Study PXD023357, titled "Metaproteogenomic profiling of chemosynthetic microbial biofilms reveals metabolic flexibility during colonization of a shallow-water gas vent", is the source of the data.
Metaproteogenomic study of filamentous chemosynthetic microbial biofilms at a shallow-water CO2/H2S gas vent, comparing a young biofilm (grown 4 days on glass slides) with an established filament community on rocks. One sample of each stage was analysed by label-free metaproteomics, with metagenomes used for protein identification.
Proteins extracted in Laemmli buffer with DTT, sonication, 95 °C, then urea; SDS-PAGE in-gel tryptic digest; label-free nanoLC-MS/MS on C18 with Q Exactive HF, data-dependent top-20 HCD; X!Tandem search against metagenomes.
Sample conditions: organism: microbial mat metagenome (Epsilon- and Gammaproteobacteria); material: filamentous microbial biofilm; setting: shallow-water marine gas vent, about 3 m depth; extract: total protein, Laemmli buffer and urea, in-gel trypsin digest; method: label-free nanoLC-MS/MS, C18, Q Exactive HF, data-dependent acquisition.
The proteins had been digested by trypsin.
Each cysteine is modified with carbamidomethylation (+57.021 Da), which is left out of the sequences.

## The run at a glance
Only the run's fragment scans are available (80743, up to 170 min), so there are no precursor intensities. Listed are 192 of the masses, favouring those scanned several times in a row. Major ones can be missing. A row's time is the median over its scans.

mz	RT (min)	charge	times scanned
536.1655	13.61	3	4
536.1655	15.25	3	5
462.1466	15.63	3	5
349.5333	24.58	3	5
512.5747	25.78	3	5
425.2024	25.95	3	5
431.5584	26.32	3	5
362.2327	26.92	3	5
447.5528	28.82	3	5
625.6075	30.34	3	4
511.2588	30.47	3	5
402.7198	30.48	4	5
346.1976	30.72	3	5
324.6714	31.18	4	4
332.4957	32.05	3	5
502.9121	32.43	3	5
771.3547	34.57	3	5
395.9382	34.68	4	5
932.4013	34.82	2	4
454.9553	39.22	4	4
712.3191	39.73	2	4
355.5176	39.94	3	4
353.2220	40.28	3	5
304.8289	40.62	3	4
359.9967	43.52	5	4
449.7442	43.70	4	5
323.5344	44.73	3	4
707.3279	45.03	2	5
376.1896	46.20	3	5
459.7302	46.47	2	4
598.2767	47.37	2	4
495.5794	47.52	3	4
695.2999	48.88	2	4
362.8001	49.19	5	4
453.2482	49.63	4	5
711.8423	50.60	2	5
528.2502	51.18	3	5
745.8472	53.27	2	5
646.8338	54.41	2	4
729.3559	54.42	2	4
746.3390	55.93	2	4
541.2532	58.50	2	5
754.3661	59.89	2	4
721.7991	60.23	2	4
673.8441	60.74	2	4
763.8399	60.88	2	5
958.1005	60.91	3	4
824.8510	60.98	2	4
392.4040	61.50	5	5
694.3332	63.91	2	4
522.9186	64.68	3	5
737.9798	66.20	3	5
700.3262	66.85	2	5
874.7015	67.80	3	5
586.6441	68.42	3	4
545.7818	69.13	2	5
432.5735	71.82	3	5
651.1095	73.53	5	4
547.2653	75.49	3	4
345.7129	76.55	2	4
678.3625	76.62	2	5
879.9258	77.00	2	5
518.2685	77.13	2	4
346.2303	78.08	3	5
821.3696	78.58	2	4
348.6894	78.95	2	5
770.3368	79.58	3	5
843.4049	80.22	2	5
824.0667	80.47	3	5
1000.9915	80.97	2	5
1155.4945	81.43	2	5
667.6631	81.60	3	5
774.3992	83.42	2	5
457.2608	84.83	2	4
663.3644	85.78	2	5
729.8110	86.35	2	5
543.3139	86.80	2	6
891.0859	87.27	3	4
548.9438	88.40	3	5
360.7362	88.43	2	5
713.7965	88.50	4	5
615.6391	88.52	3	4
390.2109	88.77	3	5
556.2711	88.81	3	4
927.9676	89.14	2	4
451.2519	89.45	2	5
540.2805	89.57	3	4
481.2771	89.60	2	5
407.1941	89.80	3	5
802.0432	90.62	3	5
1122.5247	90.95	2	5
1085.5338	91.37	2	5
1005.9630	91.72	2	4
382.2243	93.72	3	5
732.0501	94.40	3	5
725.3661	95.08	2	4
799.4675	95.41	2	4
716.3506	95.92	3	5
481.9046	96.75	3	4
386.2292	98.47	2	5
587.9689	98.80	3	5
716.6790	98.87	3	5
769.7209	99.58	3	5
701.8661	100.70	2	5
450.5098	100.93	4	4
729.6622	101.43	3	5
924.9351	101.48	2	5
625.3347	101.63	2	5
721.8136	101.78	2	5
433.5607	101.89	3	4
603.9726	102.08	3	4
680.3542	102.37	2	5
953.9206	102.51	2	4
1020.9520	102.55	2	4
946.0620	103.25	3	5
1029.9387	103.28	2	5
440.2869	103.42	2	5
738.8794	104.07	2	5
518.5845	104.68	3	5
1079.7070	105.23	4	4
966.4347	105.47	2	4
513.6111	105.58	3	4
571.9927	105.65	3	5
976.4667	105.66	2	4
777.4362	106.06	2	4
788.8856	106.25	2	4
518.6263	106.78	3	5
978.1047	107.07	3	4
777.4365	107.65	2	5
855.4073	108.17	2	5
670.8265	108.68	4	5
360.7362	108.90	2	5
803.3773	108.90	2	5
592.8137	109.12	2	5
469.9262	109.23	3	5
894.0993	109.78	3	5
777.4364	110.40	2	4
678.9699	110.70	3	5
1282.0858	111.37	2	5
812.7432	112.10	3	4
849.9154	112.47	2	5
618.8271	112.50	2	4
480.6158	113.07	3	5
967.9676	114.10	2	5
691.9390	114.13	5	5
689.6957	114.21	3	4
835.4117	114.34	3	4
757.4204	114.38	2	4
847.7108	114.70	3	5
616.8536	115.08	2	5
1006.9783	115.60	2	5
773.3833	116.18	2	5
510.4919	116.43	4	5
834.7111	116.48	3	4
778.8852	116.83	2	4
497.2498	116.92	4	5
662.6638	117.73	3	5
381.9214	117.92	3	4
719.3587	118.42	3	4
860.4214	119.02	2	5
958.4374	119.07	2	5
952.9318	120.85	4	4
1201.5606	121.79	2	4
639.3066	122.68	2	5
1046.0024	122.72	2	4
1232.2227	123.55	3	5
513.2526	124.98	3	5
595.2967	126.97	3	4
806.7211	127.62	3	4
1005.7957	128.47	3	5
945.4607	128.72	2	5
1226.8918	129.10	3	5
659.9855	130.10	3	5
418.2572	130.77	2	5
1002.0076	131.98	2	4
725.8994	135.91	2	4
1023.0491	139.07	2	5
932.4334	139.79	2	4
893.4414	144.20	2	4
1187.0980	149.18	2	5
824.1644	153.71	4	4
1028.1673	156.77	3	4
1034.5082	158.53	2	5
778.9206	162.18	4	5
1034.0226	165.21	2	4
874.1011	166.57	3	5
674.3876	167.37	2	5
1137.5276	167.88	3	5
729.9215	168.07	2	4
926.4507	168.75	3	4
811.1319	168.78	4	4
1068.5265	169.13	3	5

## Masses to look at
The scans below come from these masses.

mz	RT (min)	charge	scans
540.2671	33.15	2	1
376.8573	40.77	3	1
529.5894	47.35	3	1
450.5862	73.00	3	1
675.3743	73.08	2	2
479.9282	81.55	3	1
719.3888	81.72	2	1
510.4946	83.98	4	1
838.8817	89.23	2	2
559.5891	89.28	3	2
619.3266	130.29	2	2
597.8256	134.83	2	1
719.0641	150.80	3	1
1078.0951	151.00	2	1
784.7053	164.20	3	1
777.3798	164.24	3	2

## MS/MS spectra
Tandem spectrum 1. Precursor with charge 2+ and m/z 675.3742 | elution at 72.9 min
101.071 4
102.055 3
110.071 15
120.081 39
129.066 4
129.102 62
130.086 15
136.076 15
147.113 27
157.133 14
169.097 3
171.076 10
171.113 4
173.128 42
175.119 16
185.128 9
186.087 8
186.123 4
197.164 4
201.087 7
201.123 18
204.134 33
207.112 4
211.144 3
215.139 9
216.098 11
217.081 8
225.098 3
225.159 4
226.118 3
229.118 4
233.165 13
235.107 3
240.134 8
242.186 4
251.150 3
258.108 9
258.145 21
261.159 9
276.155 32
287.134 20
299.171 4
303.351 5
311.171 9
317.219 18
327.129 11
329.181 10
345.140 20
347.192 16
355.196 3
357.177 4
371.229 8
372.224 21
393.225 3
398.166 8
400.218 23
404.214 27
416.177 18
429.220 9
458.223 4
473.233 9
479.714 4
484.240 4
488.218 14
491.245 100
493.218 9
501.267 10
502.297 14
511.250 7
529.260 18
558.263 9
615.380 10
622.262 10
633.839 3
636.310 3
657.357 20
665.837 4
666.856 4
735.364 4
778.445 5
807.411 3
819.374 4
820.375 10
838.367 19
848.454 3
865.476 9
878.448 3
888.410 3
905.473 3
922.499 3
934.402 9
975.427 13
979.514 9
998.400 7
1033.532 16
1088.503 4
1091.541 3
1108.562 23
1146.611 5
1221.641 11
Peak assignments: 101.071 = Imm-Q | 102.055 = Imm-E | 129.102 = y1-H2O | 130.086 = y1-NH3 | 136.076 = Imm-Y | 147.113 = y1 | 186.123 = y2-H2O | 204.134 = y2 | 225.159 = b2-NH3 | 242.186 = b2 | 299.171 = LGQ internal | 317.219 = y3 | 357.177 = LEN internal | 371.229 = b3 | 502.297 = y5 | 615.380 = y6 | 666.856 = p-NH3(2+) | 735.364 = b6 | 778.445 = y7 | 848.454 = b7 | 865.476 = y8 | 905.473 = b8 | 979.514 = y9 | 1033.532 = b9 | 1091.541 = y10-NH3 | 1108.562 = y10 | 1146.611 = b10 | 1221.641 = y11
Top hit: KLENSYLGQIGK - 99%

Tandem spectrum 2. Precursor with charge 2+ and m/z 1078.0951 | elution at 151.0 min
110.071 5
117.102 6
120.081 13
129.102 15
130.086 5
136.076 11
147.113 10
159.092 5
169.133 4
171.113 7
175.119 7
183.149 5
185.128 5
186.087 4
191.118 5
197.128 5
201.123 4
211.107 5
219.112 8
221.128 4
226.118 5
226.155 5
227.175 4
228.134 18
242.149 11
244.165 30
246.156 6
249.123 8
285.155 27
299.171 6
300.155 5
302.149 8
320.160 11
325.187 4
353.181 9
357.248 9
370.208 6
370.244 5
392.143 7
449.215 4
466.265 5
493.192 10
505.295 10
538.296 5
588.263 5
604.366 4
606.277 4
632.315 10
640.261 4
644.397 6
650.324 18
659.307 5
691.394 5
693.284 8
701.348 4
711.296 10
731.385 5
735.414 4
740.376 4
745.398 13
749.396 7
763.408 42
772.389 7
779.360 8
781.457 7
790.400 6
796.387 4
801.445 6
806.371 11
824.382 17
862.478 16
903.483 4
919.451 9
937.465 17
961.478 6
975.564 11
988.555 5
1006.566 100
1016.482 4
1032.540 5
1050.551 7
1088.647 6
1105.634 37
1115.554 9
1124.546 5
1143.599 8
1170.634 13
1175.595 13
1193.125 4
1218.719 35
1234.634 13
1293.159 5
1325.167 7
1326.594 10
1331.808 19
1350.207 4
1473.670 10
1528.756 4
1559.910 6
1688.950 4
Peak assignments: 110.071 = Imm-H | 120.081 = Imm-F | 129.102 = y1-H2O | 130.086 = y1-NH3 | 147.113 = y1 | 169.133 = VP-CO internal | 191.118 = a2 | 197.128 = VP internal | 201.123 = TV internal | 219.112 = b2 | 221.128 = FT-CO internal | 226.118 = PQ internal | 226.155 = y2-H2O | 227.175 = LL internal | 244.165 = y2 | 249.123 = FT internal | 302.149 = b3-H2O | 320.160 = b3 | 325.187 = VPQ internal | 357.248 = y3 | 392.143 = FED internal | 449.215 = b4-H2O | 493.192 = TFED internal | 644.397 = y6 | 650.324 = PQHSTV internal | 693.284 = b6-H2O | 711.296 = b6 | 781.457 = y7 | 796.387 = a7 | 806.371 = b7-H2O | 824.382 = b7 | 919.451 = b8-H2O | 937.465 = b8 | 988.555 = y9-H2O | 1006.566 = y9 | 1032.540 = b9-H2O | 1050.551 = b9 | 1105.634 = y10 | 1218.719 = y11 | 1331.808 = y12 | 1559.910 = y14 | 1688.950 = y15
Top hit: AFTFEDLLLVPQHSTVLPK - 99%

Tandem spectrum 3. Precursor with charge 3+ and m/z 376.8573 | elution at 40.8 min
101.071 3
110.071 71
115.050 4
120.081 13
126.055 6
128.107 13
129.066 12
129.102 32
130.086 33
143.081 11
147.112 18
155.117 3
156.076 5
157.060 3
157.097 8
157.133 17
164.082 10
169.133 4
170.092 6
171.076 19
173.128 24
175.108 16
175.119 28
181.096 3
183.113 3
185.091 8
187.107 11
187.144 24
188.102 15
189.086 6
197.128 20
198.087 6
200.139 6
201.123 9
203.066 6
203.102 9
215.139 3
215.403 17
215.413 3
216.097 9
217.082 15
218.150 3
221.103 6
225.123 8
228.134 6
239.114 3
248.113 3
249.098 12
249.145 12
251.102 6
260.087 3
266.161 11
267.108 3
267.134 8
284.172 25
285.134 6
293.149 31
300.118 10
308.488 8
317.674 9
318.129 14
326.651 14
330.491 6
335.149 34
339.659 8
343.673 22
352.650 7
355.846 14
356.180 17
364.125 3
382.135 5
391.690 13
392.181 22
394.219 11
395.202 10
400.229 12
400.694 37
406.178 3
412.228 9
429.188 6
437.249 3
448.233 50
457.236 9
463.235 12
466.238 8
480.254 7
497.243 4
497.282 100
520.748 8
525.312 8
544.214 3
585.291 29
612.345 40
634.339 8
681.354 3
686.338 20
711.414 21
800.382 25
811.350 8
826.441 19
Peak assignments: 110.071 = Imm-H | 175.119 = y1 | 188.102 = a2 | 198.087 = b2-H2O | 216.097 = b2 | 293.149 = y4(2+) | 335.149 = y2 | 343.673 = y5(2+) | 391.690 = y6-H2O(2+) | 392.181 = y6-NH3(2+) | 400.694 = y6(2+) | 448.233 = y3 | 457.236 = y7(2+) | 466.238 = INTH internal | 585.291 = y4 | 686.338 = y5 | 800.382 = y6
Top hit: NTINTHICR - 99%

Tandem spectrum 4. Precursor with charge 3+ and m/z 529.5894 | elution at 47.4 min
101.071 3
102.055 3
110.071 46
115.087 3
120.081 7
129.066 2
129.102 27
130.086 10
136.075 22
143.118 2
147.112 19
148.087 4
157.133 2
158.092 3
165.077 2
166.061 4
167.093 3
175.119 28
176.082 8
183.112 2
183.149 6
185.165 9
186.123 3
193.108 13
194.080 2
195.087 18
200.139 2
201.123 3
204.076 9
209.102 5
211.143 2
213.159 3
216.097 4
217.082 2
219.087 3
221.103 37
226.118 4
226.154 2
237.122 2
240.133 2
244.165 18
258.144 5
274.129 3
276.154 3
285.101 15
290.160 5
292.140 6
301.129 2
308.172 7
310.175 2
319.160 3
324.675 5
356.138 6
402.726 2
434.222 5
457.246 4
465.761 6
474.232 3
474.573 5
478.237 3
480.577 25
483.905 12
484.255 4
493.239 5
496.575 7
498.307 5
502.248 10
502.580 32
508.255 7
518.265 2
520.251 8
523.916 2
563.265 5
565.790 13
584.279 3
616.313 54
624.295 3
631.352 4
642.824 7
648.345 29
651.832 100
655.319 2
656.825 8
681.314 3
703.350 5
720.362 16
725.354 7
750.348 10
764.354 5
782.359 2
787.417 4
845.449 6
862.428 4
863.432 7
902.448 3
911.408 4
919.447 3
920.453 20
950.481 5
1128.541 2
Peak assignments: 110.071 = Imm-H | 136.075 = Imm-Y | 158.092 = y1-NH3 | 175.119 = y1 | 209.102 = HA internal | 221.103 = b2-CH4SO | 285.101 = b2 | 292.140 = b3-CH4SO | 324.675 = y6(2+) | 356.138 = b3 | 402.726 = y7(2+) | 474.232 = PGGVY internal | 480.577 = y12(3+) | 484.255 = y8(2+) | 508.255 = p-CH4SO(3+) | 523.916 = p-NH3(3+) | 565.790 = y9(2+) | 584.279 = TYYR internal | 616.313 = y10(2+) | 642.824 = y11-H2O(2+) | 648.345 = y6 | 651.832 = y11(2+) | 720.362 = y12(2+) | 787.417 = y7-NH3 | 950.481 = y8-NH3
Top hit: M(ox)HATYYRPGGVYR - 99%
Apparently also in the isolation window: HGIWEGTEK [z=2] - 147.112 = y1 | 195.087 = b2 | 276.154 = y2 | 308.172 = b3 | 434.222 = y4 | 563.265 = y5 | 862.428 = y7 | 919.447 = y8

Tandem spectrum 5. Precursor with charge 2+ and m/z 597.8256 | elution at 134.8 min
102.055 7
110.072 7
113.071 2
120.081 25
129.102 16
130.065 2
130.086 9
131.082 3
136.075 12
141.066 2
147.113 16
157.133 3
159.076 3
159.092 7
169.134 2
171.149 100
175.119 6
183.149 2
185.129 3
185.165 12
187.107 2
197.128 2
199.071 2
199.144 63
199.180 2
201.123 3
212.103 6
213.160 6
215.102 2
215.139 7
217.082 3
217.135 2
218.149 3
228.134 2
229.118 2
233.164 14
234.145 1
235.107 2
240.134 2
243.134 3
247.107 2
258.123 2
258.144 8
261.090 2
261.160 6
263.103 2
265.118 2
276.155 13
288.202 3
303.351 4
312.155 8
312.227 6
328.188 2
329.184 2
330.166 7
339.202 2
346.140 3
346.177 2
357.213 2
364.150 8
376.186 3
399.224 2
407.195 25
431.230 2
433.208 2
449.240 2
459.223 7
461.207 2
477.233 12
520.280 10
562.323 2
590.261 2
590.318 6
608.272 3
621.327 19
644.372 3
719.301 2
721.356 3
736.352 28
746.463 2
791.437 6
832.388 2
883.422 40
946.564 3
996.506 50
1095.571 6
Peak assignments: 102.055 = Imm-E | 120.081 = Imm-F | 129.102 = y1-H2O | 130.086 = y1-NH3 | 147.113 = y1 | 171.149 = a2 | 185.165 = VL-CO internal | 197.128 = TL-H2O internal | 199.071 = DT-H2O internal | 199.144 = b2 | 213.160 = VL internal | 215.139 = TL internal | 217.082 = DT internal | 233.164 = LF-CO internal | 235.107 = FD-CO internal | 258.144 = y2-H2O | 261.090 = ME internal | 261.160 = LF internal | 263.103 = FD internal | 276.155 = y2 | 312.155 = DTL-H2O internal | 312.227 = b3 | 330.166 = DTL internal | 346.140 = FDT-H2O internal | 346.177 = TLM internal | 364.150 = FDT internal | 376.186 = LFD internal | 407.195 = y3 | 433.208 = y7-H2O(2+) | 461.207 = DTLM internal | 477.233 = LFDT internal | 520.280 = y4 | 621.327 = y5 | 736.352 = y6 | 883.422 = y7 | 996.506 = y8 | 1095.571 = y9
Top hit: VVLFDTLMEK - 99%

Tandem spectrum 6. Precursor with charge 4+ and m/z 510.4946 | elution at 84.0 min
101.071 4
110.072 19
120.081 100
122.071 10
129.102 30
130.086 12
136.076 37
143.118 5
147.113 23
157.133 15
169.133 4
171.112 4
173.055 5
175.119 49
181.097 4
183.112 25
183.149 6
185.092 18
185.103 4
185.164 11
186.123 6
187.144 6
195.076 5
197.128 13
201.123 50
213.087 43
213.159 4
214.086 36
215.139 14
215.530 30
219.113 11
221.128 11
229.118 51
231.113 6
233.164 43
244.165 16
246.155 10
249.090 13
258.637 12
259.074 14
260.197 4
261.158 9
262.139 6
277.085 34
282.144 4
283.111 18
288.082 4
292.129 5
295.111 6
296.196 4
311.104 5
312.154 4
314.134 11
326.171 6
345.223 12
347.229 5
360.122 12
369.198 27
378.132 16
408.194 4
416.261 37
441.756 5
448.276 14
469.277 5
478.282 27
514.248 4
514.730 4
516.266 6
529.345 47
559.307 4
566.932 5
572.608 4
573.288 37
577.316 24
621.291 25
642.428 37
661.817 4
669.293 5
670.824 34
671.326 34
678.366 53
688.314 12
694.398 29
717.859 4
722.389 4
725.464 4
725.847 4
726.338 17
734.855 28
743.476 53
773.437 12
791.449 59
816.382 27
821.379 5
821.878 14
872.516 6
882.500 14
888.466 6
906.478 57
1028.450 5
Peak assignments: 101.071 = Imm-Q | 110.072 = Imm-H | 120.081 = Imm-F | 136.076 = Imm-Y | 175.119 = y1 | 185.103 = y3(2+) | 233.164 = a2 | 258.637 = y4(2+) | 261.158 = b2 | 369.198 = y3 | 408.194 = b3 | 514.730 = y9(2+) | 516.266 = y4 | 573.288 = y5 | 621.291 = y11(2+) | 661.817 = y12-H2O(2+) | 670.824 = y12(2+) | 671.326 = y12(2+) 13C | 688.314 = y6 | 725.847 = y13-H2O(2+) | 726.338 = y13-NH3(2+) | 734.855 = y13(2+) | 816.382 = y14(2+) | 1028.450 = y9
Top hit: LFM(ox)YQVGRPNEN(deam)GFGHR - 99%

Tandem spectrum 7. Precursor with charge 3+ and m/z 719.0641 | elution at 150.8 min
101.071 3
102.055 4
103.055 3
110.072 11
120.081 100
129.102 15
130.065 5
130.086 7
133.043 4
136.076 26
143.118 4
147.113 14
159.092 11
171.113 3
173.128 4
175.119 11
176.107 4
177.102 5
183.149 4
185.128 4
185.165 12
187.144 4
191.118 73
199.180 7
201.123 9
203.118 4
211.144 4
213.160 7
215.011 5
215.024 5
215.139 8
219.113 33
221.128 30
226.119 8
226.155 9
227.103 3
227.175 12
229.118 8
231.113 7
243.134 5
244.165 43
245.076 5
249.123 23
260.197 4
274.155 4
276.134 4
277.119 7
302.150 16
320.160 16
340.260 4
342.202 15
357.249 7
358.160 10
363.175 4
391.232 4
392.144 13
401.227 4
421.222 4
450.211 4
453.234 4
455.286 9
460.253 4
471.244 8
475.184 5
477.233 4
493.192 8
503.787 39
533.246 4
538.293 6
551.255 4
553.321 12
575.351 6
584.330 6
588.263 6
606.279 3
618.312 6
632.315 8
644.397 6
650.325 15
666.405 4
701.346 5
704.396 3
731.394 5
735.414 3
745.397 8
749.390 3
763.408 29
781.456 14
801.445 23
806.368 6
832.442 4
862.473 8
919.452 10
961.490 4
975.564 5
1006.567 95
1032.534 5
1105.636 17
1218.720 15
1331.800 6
The same neutral mass as scan 2, in a different charge state and at about the same time. Shared peaks include that scan's y2, y3, y6, y7, y9, y10, y11 and y12.
Peak assignments: 101.071 = Imm-Q | 102.055 = Imm-E | 110.072 = Imm-H | 120.081 = Imm-F | 129.102 = y1-H2O | 130.086 = y1-NH3 | 147.113 = y1 | 173.128 = TV-CO internal | 183.149 = LP-CO internal | 185.165 = LV-CO internal | 191.118 = a2 | 199.180 = LL-CO internal | 201.123 = TV internal | 211.144 = LP internal | 213.160 = LV internal | 219.113 = b2 | 221.128 = FT-CO internal | 226.119 = PQ internal | 226.155 = y2-H2O | 227.175 = LL internal | 229.118 = DL internal | 231.113 = FT-H2O internal | 244.165 = y2 | 245.076 = ED internal | 249.123 = FT internal | 277.119 = FE internal | 302.150 = b3-H2O | 320.160 = b3 | 340.260 = LLL internal | 342.202 = DLL internal | 357.249 = y3 | 358.160 = EDL internal | 363.175 = PQH internal | 391.232 = y7(2+) | 392.144 = FED internal | 450.211 = PQHS internal | 455.286 = DLLL internal | 471.244 = EDLL internal | 493.192 = TFED internal | 503.787 = y9(2+) | 551.255 = PQHST internal | 553.321 = y10(2+) | 644.397 = y6 | 650.325 = PQHSTV internal | 666.405 = y12(2+) | 781.456 = y7 | 806.368 = b7-H2O | 919.452 = b8-H2O | 1006.567 = y9 | 1032.534 = b9-H2O | 1105.636 = y10 | 1218.720 = y11 | 1331.800 = y12
Top hit: AFTFEDLLLVPQHSTVLPK - 99%

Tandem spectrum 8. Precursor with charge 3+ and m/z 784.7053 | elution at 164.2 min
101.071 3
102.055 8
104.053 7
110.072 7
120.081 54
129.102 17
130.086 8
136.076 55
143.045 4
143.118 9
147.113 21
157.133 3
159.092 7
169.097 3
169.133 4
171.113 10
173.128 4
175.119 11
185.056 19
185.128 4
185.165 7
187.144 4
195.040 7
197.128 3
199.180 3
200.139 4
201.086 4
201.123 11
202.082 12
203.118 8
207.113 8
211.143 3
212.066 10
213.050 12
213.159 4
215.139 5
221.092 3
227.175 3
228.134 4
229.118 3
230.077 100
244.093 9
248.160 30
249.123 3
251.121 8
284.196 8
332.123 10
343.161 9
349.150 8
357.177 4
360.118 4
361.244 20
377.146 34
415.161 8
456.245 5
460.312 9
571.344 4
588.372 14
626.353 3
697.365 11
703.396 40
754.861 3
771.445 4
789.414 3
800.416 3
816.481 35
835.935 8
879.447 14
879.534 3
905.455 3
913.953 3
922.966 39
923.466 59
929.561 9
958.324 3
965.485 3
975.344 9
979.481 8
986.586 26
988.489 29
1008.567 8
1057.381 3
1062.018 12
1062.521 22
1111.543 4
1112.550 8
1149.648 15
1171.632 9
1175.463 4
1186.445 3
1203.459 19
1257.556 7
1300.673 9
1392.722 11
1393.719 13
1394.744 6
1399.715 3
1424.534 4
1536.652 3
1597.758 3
Peak assignments: 101.071 = Imm-Q | 102.055 = Imm-E | 104.053 = Imm-M | 120.081 = Imm-F | 129.102 = y1-H2O | 130.086 = y1-NH3 | 136.076 = Imm-Y | 143.118 = AV-CO internal | 147.113 = y1 | 171.113 = AV internal | 185.165 = VL-CO internal | 187.144 = LT-CO internal | 197.128 = LT-H2O internal | 199.180 = LI-CO internal | 200.139 = QV-CO internal | 201.123 = VE-CO internal | 202.082 = a2 | 212.066 = b2-H2O | 213.050 = b2-NH3 | 213.159 = VL internal | 215.139 = LT internal | 221.092 = YG internal | 227.175 = LI internal | 228.134 = QV internal | 229.118 = VE internal | 230.077 = b2 | 244.093 = DQ internal | 248.160 = y2 | 284.196 = GLI internal | 343.161 = DQV internal | 349.150 = a3 | 357.177 = IDQ internal | 360.118 = b3-NH3 | 361.244 = y3 | 377.146 = b3 | 456.245 = IDQV internal | 460.312 = y4 | 571.344 = y5-NH3 | 588.372 = y5 | 703.396 = y6 | 800.416 = y14(2+) | 816.481 = y7 | 835.935 = y15(2+) | 879.447 = y16(2+) | 913.953 = y17-H2O(2+) | 922.966 = y17(2+) | 923.466 = y17(2+) 13C | 929.561 = y8 | 958.324 = b9-NH3 | 975.344 = b9 | 979.481 = y18-H2O(2+) | 986.586 = y9 | 988.489 = y18(2+) | 1057.381 = b10-NH3 | 1062.018 = y19(2+) | 1062.521 = y19(2+) 13C | 1149.648 = y10 | 1175.463 = a11 | 1203.459 = b11
Top hit: DNFMSSAEAVEYGLIDQVLTK plus a sodium ion in place of a proton (+21.982 Da), site not determined - 90%

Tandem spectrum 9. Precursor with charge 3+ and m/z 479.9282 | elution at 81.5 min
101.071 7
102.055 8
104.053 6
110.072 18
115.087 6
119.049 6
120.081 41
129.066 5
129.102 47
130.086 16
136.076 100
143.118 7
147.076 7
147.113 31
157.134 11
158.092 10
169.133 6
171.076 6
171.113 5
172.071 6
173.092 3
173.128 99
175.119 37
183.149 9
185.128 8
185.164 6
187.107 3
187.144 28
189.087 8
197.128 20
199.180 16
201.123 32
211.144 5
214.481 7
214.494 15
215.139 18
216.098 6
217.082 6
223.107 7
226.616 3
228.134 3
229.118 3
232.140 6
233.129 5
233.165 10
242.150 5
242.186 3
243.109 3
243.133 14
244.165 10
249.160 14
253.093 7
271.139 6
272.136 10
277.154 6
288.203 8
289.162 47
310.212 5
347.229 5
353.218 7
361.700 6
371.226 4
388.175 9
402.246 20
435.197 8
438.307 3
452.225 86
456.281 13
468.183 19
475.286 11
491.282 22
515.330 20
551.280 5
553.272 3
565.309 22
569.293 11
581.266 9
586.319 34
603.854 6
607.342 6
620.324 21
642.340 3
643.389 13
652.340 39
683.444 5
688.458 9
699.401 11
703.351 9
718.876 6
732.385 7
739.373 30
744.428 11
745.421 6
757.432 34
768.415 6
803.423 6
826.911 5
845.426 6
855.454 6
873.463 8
Peak assignments: 101.071 = Imm-Q | 102.055 = Imm-E | 136.076 = Imm-Y | 158.092 = y1-NH3 | 175.119 = y1 | 226.616 = y4(2+) | 232.140 = y2 | 242.186 = b2 | 272.136 = y3-NH3 | 289.162 = y3 | 353.218 = b3-H2O | 371.226 = b3 | 435.197 = y4-NH3 | 452.225 = y4 | 565.309 = y5 | 569.293 = b5-NH3 | 586.319 = b5 | 652.340 = y6 | 699.401 = b6 | 739.373 = y7 | 855.454 = b8-H2O | 873.463 = b8
Top hit: KLESQLSSLYGGR - 99%

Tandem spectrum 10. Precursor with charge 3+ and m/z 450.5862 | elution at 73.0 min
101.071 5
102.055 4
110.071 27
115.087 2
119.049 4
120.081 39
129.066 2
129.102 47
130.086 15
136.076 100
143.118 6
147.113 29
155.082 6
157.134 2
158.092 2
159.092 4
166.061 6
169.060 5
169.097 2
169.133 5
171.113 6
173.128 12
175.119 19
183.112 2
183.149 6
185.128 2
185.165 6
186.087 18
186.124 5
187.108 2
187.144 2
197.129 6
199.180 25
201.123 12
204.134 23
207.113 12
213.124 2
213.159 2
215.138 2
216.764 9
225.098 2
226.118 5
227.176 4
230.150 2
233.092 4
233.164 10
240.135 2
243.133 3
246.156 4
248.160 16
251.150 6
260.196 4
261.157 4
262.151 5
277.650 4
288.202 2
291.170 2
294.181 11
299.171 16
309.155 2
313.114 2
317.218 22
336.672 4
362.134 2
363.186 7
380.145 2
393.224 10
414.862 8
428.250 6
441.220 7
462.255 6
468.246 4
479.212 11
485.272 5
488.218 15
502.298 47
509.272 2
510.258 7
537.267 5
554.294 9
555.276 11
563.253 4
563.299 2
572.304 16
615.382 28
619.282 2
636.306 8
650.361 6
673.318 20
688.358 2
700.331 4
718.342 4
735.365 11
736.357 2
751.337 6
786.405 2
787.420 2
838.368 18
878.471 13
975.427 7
Same neutral mass as scan 1, in a different charge state and at about the same time. The peaks in common include that scan's b6, y1, y2, y3, y5 and y6.
Peak assignments: 101.071 = Imm-Q | 102.055 = Imm-E | 129.102 = y1-H2O | 130.086 = y1-NH3 | 136.076 = Imm-Y | 147.113 = y1 | 186.124 = y2-H2O | 187.108 = y2-NH3 | 204.134 = y2 | 277.650 = b5-H2O(2+) | 299.171 = LGQ internal | 317.218 = y3 | 428.250 = y4-NH3 | 468.246 = b4-NH3 | 485.272 = b4 | 502.298 = y5 | 554.294 = b5-H2O | 555.276 = b5-NH3 | 572.304 = b5 | 615.382 = y6 | 718.342 = b6-NH3 | 735.365 = b6
Top hit: KLENSYLGQIGK - 99%

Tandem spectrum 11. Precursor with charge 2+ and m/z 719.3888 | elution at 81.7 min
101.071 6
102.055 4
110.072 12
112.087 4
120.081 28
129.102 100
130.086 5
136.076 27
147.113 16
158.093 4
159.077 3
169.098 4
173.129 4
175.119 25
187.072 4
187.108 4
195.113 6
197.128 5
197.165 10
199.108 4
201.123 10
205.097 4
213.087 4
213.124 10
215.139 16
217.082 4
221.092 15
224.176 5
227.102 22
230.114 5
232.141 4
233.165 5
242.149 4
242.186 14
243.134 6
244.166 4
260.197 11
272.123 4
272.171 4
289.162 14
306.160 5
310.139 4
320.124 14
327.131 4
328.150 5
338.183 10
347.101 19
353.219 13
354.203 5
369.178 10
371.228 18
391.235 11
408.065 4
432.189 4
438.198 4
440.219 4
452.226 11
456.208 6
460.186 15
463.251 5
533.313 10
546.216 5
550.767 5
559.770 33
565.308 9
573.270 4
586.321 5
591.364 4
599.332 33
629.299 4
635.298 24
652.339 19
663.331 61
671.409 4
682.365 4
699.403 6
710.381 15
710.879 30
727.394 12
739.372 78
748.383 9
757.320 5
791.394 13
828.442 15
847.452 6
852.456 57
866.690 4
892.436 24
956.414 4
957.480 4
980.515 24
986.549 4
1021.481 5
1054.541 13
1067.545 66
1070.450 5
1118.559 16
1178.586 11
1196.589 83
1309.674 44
Same neutral mass as scan 9, in a different charge state and at about the same time. The peaks in common include that scan's b6, y1, y2, y3, y4, y5, y6 and y7.
Peak assignments: 101.071 = Imm-Q | 102.055 = Imm-E | 112.087 = Imm-R-NH3 | 136.076 = Imm-Y | 158.093 = y1-NH3 | 173.129 = LS-CO internal | 175.119 = y1 | 201.123 = LS internal | 215.139 = LE-CO internal | 217.082 = ES internal | 221.092 = YG internal | 224.176 = b2-H2O | 232.141 = y2 | 242.149 = QL internal | 242.186 = b2 | 243.134 = LE internal | 289.162 = y3 | 353.219 = b3-H2O | 354.203 = b3-NH3 | 371.228 = b3 | 452.226 = y4 | 565.308 = y5 | 586.321 = b5 | 652.339 = y6 | 671.409 = a6 | 699.403 = b6 | 710.381 = p-H2O(2+) | 710.879 = p-NH3(2+) | 739.372 = y7 | 852.456 = y8 | 980.515 = y9 | 986.549 = b9 | 1067.545 = y10 | 1178.586 = y11-H2O | 1196.589 = y11 | 1309.674 = y12
Top hit: KLESQLSSLYGGR - 99%

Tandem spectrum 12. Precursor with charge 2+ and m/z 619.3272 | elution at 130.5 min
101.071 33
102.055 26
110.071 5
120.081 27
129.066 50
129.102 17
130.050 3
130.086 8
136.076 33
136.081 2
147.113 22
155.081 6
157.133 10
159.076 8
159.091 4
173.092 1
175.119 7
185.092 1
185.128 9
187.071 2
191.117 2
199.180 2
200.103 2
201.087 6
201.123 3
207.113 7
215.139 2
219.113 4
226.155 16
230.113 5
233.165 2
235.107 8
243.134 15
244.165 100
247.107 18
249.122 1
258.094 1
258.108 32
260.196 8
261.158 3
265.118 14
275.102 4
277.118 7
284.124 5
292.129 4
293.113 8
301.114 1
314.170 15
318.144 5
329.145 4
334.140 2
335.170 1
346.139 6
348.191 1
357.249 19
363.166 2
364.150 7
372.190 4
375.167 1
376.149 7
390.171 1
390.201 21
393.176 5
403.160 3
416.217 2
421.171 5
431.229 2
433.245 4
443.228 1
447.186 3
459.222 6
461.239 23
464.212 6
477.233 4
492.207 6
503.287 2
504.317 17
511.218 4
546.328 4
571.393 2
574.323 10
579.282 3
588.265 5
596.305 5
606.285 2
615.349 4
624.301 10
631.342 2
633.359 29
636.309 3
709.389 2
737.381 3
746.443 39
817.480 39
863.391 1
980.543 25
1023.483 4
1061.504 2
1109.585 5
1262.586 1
Peak assignments: 101.071 = a2 | 102.055 = Imm-E | 120.081 = Imm-F | 129.066 = b2 | 129.102 = y1-H2O | 130.086 = y1-NH3 | 136.076 = Imm-Y | 147.113 = y1 | 157.133 = AI-CO internal | 173.092 = AE-CO internal | 185.128 = AI internal | 201.087 = AE internal | 207.113 = YA-CO internal | 215.139 = IE-CO internal | 226.155 = y2-H2O | 230.113 = a3 | 233.165 = FL-CO internal | 235.107 = YA internal | 243.134 = IE internal | 244.165 = y2 | 249.122 = EF-CO internal | 258.108 = b3 | 261.158 = FL internal | 265.118 = EY-CO internal | 275.102 = EY-H2O internal | 277.118 = EF internal | 293.113 = EY internal | 314.170 = AIE internal | 346.139 = AEY-H2O internal | 348.191 = YAI internal | 357.249 = y3 | 364.150 = AEY internal | 372.190 = IEF-H2O internal | 390.201 = IEF internal | 393.176 = a4 | 403.160 = b4-H2O | 421.171 = b4 | 461.239 = AIEF internal | 464.212 = a5 | 477.233 = EYAI internal | 492.207 = b5 | 503.287 = IEFL internal | 504.317 = y4 | 615.349 = y5-H2O | 633.359 = y5 | 746.443 = y6 | 817.480 = y7 | 863.391 = b8-H2O | 980.543 = y8 | 1109.585 = y9
Top hit: GAEYAIEFLPK - 99%

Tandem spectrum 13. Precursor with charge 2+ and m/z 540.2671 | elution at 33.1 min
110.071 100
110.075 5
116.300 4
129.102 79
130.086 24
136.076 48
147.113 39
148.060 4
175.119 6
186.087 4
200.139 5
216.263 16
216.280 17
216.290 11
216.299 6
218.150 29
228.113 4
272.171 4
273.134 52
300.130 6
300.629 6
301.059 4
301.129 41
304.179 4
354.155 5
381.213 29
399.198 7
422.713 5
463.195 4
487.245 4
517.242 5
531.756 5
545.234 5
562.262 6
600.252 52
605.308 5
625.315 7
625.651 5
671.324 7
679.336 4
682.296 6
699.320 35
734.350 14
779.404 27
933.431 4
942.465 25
Peak assignments: -
Top hit: unassigned

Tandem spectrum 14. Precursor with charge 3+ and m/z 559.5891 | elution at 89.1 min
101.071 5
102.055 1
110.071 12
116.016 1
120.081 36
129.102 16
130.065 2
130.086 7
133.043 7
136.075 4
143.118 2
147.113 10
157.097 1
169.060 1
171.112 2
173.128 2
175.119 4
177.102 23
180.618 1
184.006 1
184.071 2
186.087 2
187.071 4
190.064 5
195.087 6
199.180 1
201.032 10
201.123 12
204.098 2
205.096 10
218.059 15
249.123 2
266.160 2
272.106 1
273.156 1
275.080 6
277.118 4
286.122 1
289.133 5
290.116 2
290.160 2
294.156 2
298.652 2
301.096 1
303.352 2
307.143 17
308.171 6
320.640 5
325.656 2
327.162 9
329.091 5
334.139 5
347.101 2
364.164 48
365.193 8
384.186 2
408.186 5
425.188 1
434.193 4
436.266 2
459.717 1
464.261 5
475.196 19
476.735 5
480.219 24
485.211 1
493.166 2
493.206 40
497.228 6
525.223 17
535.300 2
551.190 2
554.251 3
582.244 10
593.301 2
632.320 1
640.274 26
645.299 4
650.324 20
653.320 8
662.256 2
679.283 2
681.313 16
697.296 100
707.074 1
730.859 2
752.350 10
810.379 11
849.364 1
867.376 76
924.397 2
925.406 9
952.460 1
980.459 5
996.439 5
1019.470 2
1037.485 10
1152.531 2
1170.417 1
Peak assignments: 102.055 = Imm-E | 110.071 = Imm-H | 120.081 = Imm-F | 129.102 = y1-H2O | 130.086 = y1-NH3 | 133.043 = Imm-C(cam) | 143.118 = GI-CO internal | 147.113 = y1 | 157.097 = GV internal | 171.112 = GI internal | 177.102 = GF-CO internal | 187.071 = AD internal | 190.064 = a2 | 195.087 = HG internal | 205.096 = GF internal | 218.059 = b2 | 249.123 = FE-CO internal | 275.080 = b3 | 277.118 = FE internal | 289.133 = y2-H2O | 290.116 = y2-NH3 | 294.156 = GVH internal | 307.143 = y2 | 308.171 = HGI internal | 320.640 = y5(2+) | 329.091 = EGC-H2O internal | 334.139 = GFE internal | 347.101 = EGC internal | 364.164 = y3 | 425.188 = b9-H2O(2+) | 434.193 = b9(2+) | 475.196 = y4-H2O | 493.206 = y4 | 640.274 = y5 | 653.320 = a7 | 679.283 = y6-H2O | 681.313 = b7 | 697.296 = y6 | 752.350 = b8 | 810.379 = y7 | 849.364 = b9-H2O | 867.376 = b9 | 925.406 = y8 | 952.460 = a10 | 980.459 = b10 | 996.439 = y9 | 1019.470 = b11-H2O | 1037.485 = b11
Top hit: GCGVHGIADIGFEGCK - 99%

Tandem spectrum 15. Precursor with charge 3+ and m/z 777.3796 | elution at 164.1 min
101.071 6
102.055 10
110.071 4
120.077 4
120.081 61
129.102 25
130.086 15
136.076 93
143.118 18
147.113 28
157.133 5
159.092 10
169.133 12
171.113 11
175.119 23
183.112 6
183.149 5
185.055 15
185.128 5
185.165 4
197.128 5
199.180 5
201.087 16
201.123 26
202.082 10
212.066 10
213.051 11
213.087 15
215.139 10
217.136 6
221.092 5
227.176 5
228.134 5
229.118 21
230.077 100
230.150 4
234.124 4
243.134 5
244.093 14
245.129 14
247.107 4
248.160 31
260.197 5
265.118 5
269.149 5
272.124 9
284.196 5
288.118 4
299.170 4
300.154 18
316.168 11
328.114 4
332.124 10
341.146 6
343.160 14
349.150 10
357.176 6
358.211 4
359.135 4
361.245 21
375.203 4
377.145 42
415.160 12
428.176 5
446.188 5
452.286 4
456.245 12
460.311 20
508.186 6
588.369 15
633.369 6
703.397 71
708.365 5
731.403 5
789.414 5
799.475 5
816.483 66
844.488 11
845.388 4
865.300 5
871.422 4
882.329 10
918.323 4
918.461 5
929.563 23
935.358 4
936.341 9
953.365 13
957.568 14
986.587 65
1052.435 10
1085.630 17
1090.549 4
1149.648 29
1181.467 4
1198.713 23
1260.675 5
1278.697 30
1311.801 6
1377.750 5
Relative to scan 8, the neutral mass is about 21.98 Da lighter. Shared peaks include scan 8's y3, y4, y5, y6, y7, y8, y9 and y10. Shifted by that mass: that scan's b9 to 953.365, b11 to 1181.467.
Peak assignments: 101.071 = Imm-Q | 102.055 = Imm-E | 120.081 = Imm-F | 129.102 = y1-H2O | 130.086 = y1-NH3 | 136.076 = Imm-Y | 143.118 = AV-CO internal | 147.113 = y1 | 171.113 = AV internal | 197.128 = LT-H2O internal | 199.180 = LI-CO internal | 201.087 = AE internal | 201.123 = VE-CO internal | 202.082 = a2 | 212.066 = b2-H2O | 213.051 = b2-NH3 | 215.139 = LT internal | 221.092 = YG internal | 227.176 = LI internal | 228.134 = QV internal | 229.118 = VE internal | 230.077 = b2 | 230.150 = y2-H2O | 244.093 = DQ internal | 248.160 = y2 | 272.124 = AEA internal | 284.196 = GLI internal | 288.118 = SAE internal | 300.154 = EAV internal | 343.160 = DQV internal | 349.150 = a3 | 357.176 = IDQ internal | 359.135 = b3-H2O | 361.245 = y3 | 377.145 = b3 | 456.245 = IDQV internal | 460.311 = y4 | 508.186 = b4 | 588.369 = y5 | 703.397 = y6 | 816.483 = y7 | 865.300 = b8-NH3 | 882.329 = b8 | 929.563 = y8 | 935.358 = b9-H2O | 936.341 = b9-NH3 | 953.365 = b9 | 986.587 = y9 | 1052.435 = b10 | 1149.648 = y10 | 1181.467 = b11 | 1260.675 = y11-H2O | 1278.697 = y11 | 1377.750 = y12
Top hit: DNFMSSAEAVEYGLIDQVLTK - 99%

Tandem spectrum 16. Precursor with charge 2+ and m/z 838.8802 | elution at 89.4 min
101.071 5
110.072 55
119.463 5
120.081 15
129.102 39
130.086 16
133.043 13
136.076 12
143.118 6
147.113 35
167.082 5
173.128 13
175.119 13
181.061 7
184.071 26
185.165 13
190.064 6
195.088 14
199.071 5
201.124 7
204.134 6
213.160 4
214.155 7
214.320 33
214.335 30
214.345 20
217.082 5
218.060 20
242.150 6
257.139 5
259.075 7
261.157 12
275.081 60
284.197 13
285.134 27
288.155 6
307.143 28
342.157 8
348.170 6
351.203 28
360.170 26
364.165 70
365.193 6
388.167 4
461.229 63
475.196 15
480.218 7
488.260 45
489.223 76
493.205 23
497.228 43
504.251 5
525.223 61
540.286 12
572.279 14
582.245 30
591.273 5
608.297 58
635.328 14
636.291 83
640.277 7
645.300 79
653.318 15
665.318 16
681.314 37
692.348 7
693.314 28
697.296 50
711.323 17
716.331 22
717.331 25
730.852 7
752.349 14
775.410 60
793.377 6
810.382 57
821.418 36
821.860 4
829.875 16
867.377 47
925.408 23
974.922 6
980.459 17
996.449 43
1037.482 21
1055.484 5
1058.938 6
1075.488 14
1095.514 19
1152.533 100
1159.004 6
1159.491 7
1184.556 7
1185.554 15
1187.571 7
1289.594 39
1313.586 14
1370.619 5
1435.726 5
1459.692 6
The same neutral mass as scan 14, in a different charge state and at about the same time. The peaks in common include that scan's y2, y3, y4, y5, y6, y7, y8 and y9.
Peak assignments: 110.072 = Imm-H | 120.081 = Imm-F | 129.102 = y1-H2O | 130.086 = y1-NH3 | 133.043 = Imm-C(cam) | 147.113 = y1 | 190.064 = a2 | 218.060 = b2 | 242.150 = GIA internal | 275.081 = b3 | 307.143 = y2 | 364.165 = y3 | 475.196 = y4-H2O | 493.205 = y4 | 640.277 = y5 | 653.318 = a7 | 681.314 = b7 | 697.296 = y6 | 752.349 = b8 | 810.382 = y7 | 829.875 = p-H2O(2+) | 867.377 = b9 | 925.408 = y8 | 980.459 = b10 | 996.449 = y9 | 1037.482 = b11 | 1184.556 = b12 | 1313.586 = b13 | 1370.619 = b14 | 1459.692 = y14
Top hit: GCGVHGIADIGFEGCK - 99%

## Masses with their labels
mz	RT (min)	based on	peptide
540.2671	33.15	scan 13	unlabelled
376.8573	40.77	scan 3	NTINTHICR
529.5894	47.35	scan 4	M(ox)HATYYRPGGVYR
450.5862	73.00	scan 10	KLENSYLGQIGK
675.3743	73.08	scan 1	KLENSYLGQIGK
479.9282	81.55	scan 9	KLESQLSSLYGGR
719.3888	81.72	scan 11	KLESQLSSLYGGR
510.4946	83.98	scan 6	LFM(ox)YQVGRPNEN(deam)GFGHR
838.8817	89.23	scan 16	GCGVHGIADIGFEGCK
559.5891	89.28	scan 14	GCGVHGIADIGFEGCK
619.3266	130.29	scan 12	GAEYAIEFLPK
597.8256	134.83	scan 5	VVLFDTLMEK
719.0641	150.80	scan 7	AFTFEDLLLVPQHSTVLPK
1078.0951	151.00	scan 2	AFTFEDLLLVPQHSTVLPK
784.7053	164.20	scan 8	DNFMSSAEAVEYGLIDQVLTK with a sodium ion in place of a proton (+21.982 Da) (unlocalised)
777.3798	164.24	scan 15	DNFMSSAEAVEYGLIDQVLTK